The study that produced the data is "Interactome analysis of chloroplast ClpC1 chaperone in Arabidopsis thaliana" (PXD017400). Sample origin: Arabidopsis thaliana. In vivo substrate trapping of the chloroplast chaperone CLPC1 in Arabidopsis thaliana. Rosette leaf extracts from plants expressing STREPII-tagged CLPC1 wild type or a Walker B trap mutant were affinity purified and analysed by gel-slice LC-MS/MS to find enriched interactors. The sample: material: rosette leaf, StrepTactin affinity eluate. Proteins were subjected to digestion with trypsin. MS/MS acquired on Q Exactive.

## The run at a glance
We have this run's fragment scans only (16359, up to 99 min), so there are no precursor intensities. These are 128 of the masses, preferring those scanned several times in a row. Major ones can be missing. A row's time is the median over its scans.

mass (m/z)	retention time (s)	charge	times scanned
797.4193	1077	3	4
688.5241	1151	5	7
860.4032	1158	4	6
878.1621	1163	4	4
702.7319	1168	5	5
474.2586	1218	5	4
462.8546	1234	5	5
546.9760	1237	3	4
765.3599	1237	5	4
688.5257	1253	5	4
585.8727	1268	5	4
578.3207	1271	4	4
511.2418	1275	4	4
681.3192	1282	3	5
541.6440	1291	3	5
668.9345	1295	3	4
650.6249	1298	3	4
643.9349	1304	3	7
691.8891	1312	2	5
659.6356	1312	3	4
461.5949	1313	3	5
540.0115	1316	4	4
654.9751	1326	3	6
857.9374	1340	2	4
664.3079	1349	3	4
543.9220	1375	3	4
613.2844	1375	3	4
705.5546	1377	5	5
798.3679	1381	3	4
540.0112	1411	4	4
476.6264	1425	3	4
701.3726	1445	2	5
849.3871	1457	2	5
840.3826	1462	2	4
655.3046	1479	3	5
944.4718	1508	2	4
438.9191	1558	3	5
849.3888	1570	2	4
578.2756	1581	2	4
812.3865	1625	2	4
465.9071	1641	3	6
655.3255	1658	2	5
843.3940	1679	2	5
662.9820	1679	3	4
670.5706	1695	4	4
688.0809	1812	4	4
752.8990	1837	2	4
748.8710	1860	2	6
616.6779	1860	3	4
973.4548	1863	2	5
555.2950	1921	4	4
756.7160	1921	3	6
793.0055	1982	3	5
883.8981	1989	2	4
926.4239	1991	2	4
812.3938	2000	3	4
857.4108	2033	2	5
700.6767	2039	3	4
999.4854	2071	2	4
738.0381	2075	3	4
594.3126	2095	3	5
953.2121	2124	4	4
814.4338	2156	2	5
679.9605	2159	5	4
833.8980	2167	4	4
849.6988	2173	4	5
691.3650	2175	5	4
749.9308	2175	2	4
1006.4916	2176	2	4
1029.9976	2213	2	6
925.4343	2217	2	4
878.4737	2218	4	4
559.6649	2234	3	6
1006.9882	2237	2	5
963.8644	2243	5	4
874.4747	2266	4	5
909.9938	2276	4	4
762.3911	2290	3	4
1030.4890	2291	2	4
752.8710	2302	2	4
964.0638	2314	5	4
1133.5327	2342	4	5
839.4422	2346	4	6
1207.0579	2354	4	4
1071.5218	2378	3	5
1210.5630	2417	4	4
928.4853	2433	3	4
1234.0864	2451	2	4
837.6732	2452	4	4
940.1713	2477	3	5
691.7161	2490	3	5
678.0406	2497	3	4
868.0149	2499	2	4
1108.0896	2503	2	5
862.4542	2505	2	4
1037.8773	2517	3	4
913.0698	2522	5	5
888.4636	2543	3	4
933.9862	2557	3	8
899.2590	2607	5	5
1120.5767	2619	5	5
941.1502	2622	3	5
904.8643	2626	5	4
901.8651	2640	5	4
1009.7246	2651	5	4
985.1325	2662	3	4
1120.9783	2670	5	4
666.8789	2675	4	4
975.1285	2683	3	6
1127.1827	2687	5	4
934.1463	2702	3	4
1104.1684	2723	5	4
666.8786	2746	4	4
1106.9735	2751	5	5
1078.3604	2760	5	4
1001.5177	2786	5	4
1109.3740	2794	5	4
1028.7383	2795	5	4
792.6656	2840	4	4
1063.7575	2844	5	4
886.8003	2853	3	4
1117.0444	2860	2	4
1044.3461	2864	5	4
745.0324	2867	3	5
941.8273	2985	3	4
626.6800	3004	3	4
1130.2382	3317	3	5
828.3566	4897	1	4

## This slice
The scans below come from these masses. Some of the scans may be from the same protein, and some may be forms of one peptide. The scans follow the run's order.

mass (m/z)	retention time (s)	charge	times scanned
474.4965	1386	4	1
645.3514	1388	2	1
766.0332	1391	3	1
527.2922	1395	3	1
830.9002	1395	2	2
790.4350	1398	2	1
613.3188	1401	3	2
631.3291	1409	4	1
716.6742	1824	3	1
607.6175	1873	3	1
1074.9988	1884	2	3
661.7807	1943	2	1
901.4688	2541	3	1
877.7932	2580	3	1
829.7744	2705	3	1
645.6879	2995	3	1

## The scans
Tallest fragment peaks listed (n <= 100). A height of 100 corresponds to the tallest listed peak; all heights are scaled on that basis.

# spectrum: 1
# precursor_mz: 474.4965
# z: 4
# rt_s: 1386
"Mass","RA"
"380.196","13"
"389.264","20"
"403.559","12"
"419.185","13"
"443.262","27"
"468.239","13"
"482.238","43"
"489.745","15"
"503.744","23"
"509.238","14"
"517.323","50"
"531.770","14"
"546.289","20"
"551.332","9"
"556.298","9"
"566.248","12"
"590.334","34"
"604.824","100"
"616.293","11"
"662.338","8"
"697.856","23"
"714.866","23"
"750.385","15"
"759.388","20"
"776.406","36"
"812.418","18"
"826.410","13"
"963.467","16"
Top hit: LGTTQSHH[Carbamidomethyl]SLWFAQPK
Certainty: very low, 20%
Competing matches: LGTTQSH[Carbamidomethyl]HSLWFAQPK (very low, 20%)
The doubt is over which residue is modified.
Protein: Small ribosomal subunit protein uS3c (rps3, P56798), if the peptide is right
Ions assigned (top candidate):
380.196: y6-NH3++
419.185: internal SHH[Carbamidomethyl]
443.262: y4
503.744: b9++
590.334: y5
697.856: y11++
759.388: y6-NH3
776.406: y6
812.418: y13++
826.410: b14++

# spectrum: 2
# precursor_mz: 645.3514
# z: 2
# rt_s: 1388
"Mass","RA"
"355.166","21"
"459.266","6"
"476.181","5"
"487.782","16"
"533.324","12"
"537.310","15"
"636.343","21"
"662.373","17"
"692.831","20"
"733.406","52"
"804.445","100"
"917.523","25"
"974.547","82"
Top hit: ESVGLAAEMVKR
Certainty: high, 99%
Competing matches: n/a
Protein: hypothetical protein (At3g29240, A0A384KBC8)
Ions assigned:
355.166: b4-H2O
459.266: y8++
487.782: y9++
533.324: y4
537.310: y10++
636.343: precursor-H2O++
662.373: y5
733.406: y6
804.445: y7
917.523: y8
974.547: y9

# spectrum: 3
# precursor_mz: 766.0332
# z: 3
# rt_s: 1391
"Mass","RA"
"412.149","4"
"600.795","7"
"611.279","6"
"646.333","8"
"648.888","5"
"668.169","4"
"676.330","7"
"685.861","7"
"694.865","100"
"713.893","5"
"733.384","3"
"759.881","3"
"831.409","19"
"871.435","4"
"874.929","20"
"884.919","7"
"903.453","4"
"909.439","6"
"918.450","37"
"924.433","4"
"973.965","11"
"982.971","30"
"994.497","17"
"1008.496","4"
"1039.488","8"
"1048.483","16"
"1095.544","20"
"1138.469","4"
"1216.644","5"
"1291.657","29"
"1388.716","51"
Top hit: SLMESSGSEPPVTPSRYESQK
Certainty: fairly high, 90%
Competing matches: n/a
Protein: Protein LIGHT-DEPENDENT SHORT HYPOCOTYLS 10 (LSH10, Q9S7R3)
Ions assigned:
646.333: y11++
685.861: y12-H2O++
694.865: y12++
831.409: y15++
874.929: y16++
909.439: y17-H2O++
918.450: y17++
973.965: y18-H2O++
982.971: y18++
994.497: y8
1039.488: y19-H2O++
1048.483: y19++
1095.544: y9
1291.657: y11
1388.716: y12

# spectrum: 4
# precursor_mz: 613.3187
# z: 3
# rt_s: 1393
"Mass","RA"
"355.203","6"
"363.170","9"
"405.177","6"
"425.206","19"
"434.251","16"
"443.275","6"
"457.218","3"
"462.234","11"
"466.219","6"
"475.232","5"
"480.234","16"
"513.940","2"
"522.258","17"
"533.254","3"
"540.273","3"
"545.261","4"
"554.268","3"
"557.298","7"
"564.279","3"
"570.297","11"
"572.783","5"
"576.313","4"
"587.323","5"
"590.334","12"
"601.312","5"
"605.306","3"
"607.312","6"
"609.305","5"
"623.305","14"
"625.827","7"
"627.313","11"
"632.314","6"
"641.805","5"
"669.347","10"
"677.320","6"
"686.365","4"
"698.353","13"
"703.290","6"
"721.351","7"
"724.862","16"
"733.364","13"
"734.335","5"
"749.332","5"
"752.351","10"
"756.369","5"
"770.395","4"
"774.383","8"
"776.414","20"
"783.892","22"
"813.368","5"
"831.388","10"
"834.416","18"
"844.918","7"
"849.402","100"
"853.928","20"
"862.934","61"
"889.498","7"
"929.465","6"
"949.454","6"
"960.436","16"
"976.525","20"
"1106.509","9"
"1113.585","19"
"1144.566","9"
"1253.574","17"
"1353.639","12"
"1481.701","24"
Top hit: LGTTQSHHSLWFAQPK
Certainty: high, 99%
Competing matches: n/a
Protein: Small ribosomal subunit protein uS3c (rps3, P56798)
Ions assigned:
355.203: b4-H2O
466.219: b9-H2O++
475.232: b9++
533.254: internal WFAQ
557.298: y9++
570.297: b6-H2O
590.334: y5
607.312: precursor-H2O+++
625.827: y10++
669.347: y11++
698.353: b12++
724.862: b13-H2O++
733.364: y12++
776.414: y6
783.892: y13++
834.416: y14++
853.928: y15-H2O++
862.934: y15++
889.498: y7
949.454: b9
976.525: y8
1113.585: y9

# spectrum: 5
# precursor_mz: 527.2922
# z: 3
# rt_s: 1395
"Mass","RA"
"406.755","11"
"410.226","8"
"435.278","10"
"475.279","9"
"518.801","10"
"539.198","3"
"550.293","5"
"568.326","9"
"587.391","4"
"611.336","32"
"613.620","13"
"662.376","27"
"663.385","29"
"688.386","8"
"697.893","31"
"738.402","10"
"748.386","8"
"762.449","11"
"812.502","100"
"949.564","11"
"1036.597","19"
Top hit: NAATSVSHPQLSVLR
Certainty: high, 99%
Competing matches: n/a
Protein: Uncharacterized protein (AXX17_At3g44550, A0A178V8C7)
Ions assigned:
406.755: y7++
518.801: y9++
587.391: y5
662.376: y12++
697.893: y13++
812.502: y7
949.564: y8
1036.597: y9

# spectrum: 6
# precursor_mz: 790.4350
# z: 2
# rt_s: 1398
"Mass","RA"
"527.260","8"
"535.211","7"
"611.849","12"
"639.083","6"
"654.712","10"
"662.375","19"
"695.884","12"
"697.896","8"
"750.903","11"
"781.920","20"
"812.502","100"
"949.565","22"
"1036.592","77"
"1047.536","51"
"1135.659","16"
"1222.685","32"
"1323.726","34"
The same neutral mass as scan 5, at another charge and at about the same time. Recurring here: that scan's y7, y8, y9, y12++ and y13++.
Top hit: NAATSVSHPQLSVLR
Certainty: high, 99%
Competing matches: n/a
Protein: Uncharacterized protein (AXX17_At3g44550, A0A178V8C7)
Ions assigned:
611.849: y11++
662.375: y12++
697.896: y13++
781.920: precursor-NH3++
812.502: y7
949.565: y8
1036.592: y9
1135.659: y10
1222.685: y11
1323.726: y12

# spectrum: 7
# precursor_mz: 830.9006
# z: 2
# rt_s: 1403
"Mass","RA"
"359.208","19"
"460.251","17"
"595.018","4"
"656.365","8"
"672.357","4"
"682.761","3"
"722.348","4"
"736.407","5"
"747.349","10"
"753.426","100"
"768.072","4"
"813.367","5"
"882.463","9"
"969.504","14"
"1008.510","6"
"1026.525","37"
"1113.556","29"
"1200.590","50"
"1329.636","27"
Against scan 3, this peptide measures about 635.29 Da lighter. Shifted by that mass: scan 3's y8 to 359.208 (y3 here), y9 to 460.251 (y4 here), y11 to 656.365 (y6 here), y12 to 753.426 (y7 here).
Top hit: SLMESSGSEPPVTPSR
Certainty: high, 99%
Competing matches: n/a
Protein: Protein LIGHT-DEPENDENT SHORT HYPOCOTYLS 10 (LSH10, Q9S7R3)
Ions assigned:
359.208: y3
460.251: y4
656.365: y6
736.407: y7-NH3
753.426: y7
882.463: y8
969.504: y9
1008.510: y10-H2O
1026.525: y10
1113.556: y11
1200.590: y12
1329.636: y13

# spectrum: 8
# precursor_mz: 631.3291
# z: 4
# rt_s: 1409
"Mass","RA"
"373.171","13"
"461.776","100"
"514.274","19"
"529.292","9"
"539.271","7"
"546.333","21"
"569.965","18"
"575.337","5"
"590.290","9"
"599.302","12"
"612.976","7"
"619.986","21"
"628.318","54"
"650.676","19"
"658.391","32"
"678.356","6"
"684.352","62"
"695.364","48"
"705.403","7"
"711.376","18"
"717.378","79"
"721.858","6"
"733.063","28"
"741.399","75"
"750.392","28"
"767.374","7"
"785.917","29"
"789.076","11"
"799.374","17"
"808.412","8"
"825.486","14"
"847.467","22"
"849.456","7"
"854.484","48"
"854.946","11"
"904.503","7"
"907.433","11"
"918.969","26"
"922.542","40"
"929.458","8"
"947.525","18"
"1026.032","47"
Top hit: TGDVVTIEHKEDGSSLLINHTTR
Certainty: high, 99%
Competing matches: n/a
Protein: 3-isopropylmalate dehydratase small subunit 3 (SSU3, Q9LYT7)
Ions assigned:
373.171: b4
514.274: y4
569.965: y15+++
612.976: y16+++
628.318: y5
650.676: y17+++
684.352: y18+++
717.378: y19+++
721.858: y13++
741.399: y6
750.392: y20+++
785.917: y14++
854.484: y7
918.969: y16++
1026.032: y18++

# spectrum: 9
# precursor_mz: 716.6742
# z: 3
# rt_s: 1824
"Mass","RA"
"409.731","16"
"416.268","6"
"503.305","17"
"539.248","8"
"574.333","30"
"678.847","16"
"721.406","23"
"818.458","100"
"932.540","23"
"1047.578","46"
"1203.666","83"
Top hit: AAYEENGGPPETNPFASGAIR
Certainty: fairly high, 90%
Competing matches: n/a
Protein: Protein LIGHT-DEPENDENT SHORT HYPOCOTYLS 10 (LSH10, Q9S7R3)
Ions assigned:
409.731: y8++
416.268: y4
503.305: y5
539.248: internal PPETN
574.333: y6
678.847: y13++
721.406: y7
818.458: y8

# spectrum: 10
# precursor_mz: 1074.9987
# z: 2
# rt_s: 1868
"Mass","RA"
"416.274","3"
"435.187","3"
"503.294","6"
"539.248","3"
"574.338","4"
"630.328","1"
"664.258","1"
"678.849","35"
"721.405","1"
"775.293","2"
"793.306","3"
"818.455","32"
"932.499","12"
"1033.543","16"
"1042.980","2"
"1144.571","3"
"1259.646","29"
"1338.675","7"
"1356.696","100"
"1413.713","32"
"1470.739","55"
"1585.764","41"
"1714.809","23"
Against scan 9, the neutral mass is about 0.98 Da heavier. Recurring here: scan 9's y5, y6, y7, y8 and y13++.
Top hit: AAYEEN[Deamidated]GGPPETNPFASGAIR
Certainty: high, 99%
Competing matches: n/a
Protein: Protein LIGHT-DEPENDENT SHORT HYPOCOTYLS 10 (LSH10, Q9S7R3)
Ions assigned:
435.187: b4
503.294: y5
539.248: internal PPETN
574.338: y6
630.328: y12++
678.849: y13++
721.405: y7
775.293: b8-H2O
793.306: b8
818.455: y8
932.499: y9
1033.543: y10
1144.571: y11-H2O
1259.646: y12
1338.675: y13-H2O
1356.696: y13
1413.713: y14
1470.739: y15
1585.764: y16
1714.809: y17

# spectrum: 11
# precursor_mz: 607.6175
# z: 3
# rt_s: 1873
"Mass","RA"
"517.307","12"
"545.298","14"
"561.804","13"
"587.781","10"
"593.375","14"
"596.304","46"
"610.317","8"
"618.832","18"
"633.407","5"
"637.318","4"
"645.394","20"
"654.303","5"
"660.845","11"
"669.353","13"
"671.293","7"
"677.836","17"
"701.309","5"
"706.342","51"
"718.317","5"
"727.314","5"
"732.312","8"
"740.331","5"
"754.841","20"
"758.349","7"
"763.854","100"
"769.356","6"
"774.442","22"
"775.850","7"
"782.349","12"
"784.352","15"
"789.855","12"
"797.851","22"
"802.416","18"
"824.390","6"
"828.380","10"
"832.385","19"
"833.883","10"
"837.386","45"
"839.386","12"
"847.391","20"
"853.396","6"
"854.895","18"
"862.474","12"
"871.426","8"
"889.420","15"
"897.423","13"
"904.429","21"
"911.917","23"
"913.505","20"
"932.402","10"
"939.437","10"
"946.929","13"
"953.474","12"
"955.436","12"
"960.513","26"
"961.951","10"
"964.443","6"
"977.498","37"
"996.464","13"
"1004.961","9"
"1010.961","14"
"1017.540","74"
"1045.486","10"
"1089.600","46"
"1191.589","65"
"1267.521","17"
Top hit: FFDGYC[Propionamide]GWEKEQLK
Certainty: fairly high, 90%
Competing matches: n/a
Protein: hypothetical protein (At3g29240, A0A384KBC8)
Ions assigned:
517.307: y4
587.781: y9-NH3++
596.304: y9++
645.394: y5
677.836: y10++
706.342: y11++
754.841: y12-H2O++
763.854: y12++
774.442: y6
828.380: y13-H2O++
837.386: y13++
960.513: y7
1017.540: y8
1191.589: y9

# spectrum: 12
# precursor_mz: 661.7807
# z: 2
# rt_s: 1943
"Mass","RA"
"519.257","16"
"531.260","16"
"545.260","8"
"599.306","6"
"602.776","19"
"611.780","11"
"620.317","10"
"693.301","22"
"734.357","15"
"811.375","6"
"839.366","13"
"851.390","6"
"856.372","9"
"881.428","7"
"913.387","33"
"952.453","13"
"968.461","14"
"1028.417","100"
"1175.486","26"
Top hit: FFDGYC[Propionamide]GWEK
Certainty: fairly high, 90%
Competing matches: n/a
Protein: hypothetical protein (At3g29240, A0A384KBC8)
Ions assigned:
519.257: y4
693.301: y5
856.372: y6
913.387: y7
1028.417: y8
1175.486: y9

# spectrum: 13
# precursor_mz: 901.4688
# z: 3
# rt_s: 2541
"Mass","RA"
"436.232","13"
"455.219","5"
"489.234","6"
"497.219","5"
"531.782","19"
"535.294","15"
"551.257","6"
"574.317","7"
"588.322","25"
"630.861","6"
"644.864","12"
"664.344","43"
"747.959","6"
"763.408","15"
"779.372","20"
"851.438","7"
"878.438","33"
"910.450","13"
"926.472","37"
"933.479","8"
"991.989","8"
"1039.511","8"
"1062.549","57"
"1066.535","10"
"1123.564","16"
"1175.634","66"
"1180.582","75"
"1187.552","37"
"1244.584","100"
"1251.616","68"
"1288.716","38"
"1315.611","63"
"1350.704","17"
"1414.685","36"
Top hit: LGLTQKYEELLVAGGGM[Oxidation]YVEVFNR
Certainty: fairly high, 90%
Competing matches: n/a
Protein: Small ribosomal subunit protein bS6c (RPS6, Q8VY91)
Ions assigned:
436.232: y3
531.782: b9++
535.294: y4
588.322: b10++
644.864: b11++
664.344: y5
763.408: y6
926.472: y7
1062.549: b9
1066.535: y9-CH4SO
1175.634: b10
1180.582: y11-CH4SO
1187.552: y10
1244.584: y11
1251.616: y12-CH4SO
1288.716: b11
1315.611: y12
1414.685: y13

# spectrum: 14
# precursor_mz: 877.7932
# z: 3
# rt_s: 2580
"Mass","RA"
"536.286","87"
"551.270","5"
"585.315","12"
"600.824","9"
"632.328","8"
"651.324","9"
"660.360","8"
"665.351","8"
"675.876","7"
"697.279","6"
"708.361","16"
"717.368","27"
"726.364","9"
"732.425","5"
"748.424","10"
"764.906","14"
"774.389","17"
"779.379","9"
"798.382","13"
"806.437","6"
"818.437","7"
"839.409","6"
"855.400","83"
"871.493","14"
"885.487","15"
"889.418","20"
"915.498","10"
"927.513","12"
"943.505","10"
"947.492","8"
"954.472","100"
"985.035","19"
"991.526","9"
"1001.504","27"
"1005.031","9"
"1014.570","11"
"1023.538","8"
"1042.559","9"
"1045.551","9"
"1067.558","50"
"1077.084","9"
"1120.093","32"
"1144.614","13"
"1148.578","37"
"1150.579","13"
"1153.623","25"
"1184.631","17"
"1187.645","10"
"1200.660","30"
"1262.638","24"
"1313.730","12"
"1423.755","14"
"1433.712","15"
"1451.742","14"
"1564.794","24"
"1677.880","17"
Top hit: YTQSGGVRPFGLSTLIVGFDPYTR
Certainty: fairly high, 90%
Competing matches: n/a
Protein: Proteasome subunit alpha type-7-A (PAD1, P30186)
Ions assigned:
536.286: y4
632.328: b12++
717.368: b14-H2O++
726.364: b14++
774.389: b15-NH3++
798.382: y6
855.400: y7
954.472: y8
1067.558: y9
1120.093: y21++
1150.579: b11
1433.712: b14-H2O
1451.742: b14
1564.794: b15
1677.880: b16

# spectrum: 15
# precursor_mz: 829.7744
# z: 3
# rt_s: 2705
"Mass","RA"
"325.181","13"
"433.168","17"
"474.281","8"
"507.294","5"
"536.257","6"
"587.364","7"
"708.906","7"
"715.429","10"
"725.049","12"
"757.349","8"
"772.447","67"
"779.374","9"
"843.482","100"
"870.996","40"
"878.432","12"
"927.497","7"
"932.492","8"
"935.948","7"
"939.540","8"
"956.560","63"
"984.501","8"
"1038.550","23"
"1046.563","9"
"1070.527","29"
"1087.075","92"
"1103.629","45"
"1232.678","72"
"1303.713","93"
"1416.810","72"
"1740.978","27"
Top hit: ISNPYGDPNILAEFIAGQLK[Carbamidomethyl]NR
Certainty: medium, 70%
Competing matches: n/a
Protein: Small ribosomal subunit protein uS3c (rps3, P56798), if the peptide is right
Ions assigned:
474.281: y3
587.364: y4
708.906: y12++
715.429: y5
725.049: y19+++
772.447: y6
843.482: y7
870.996: y15++
939.540: y8-NH3
956.560: y8
1038.550: y18++
1087.075: y19++
1103.629: y9
1232.678: y10
1303.713: y11
1416.810: y12
1740.978: y15

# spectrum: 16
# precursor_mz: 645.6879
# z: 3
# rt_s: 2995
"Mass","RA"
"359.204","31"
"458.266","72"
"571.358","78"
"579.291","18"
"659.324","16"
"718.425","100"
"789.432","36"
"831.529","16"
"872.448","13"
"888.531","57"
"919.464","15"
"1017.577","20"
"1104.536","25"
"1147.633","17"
Top hit: [Carbamidomethyl]-LFFGGPLEEGLFLVSPR
Certainty: medium, 70%
Competing matches: n/a
Protein: hypothetical protein (At3g29240, A0A384KBC8), if the peptide is right
Ions assigned:
359.204: y3
571.358: y5
579.291: b5
718.425: y6
789.432: b7
888.531: y8
1017.577: y9
1104.536: b10

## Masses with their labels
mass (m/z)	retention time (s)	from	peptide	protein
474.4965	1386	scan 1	LGTTQSHH[Carbamidomethyl]SLWFAQPK (only a guess)	rps3, if the peptide is right
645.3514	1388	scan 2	ESVGLAAEMVKR	hypothetical protein (A0A384KBC8)
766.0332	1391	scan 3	SLMESSGSEPPVTPSRYESQK	LSH10
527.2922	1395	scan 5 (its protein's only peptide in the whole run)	NAATSVSHPQLSVLR	Uncharacterized protein (A0A178V8C7) (rests on one peptide)
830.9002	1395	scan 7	SLMESSGSEPPVTPSR	LSH10
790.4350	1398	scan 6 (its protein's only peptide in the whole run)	NAATSVSHPQLSVLR	Uncharacterized protein (A0A178V8C7) (rests on one peptide)
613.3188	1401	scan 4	LGTTQSHHSLWFAQPK	rps3
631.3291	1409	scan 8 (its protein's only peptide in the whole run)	TGDVVTIEHKEDGSSLLINHTTR	SSU3 (rests on one peptide)
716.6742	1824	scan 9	AAYEENGGPPETNPFASGAIR	LSH10
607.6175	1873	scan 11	FFDGYC[Propionamide]GWEKEQLK	hypothetical protein (A0A384KBC8)
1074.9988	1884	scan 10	AAYEEN[Deamidated]GGPPETNPFASGAIR	LSH10
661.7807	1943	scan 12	FFDGYC[Propionamide]GWEK	hypothetical protein (A0A384KBC8)
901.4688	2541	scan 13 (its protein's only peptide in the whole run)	LGLTQKYEELLVAGGGM[Oxidation]YVEVFNR	RPS6 (rests on one peptide)
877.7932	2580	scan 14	YTQSGGVRPFGLSTLIVGFDPYTR	PAD1
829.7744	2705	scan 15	ISNPYGDPNILAEFIAGQLK[Carbamidomethyl]NR (uncertain)	rps3, if the peptide is right
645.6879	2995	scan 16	[Carbamidomethyl]-LFFGGPLEEGLFLVSPR (uncertain)	hypothetical protein (A0A384KBC8), if the peptide is right

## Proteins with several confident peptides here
- Scans 2, 11 and 12: 3 peptides of hypothetical protein (At3g29240, A0A384KBC8). These scans cover residues 238-249 and 259-272 of its 317 residues. Scan 16 may belong here too.
- Scans 3, 7, 9 and 10: 3 peptides of Protein LIGHT-DEPENDENT SHORT HYPOCOTYLS 10 (LSH10, Q9S7R3). These scans cover residues 10-30 and 110-130 of its 177 residues.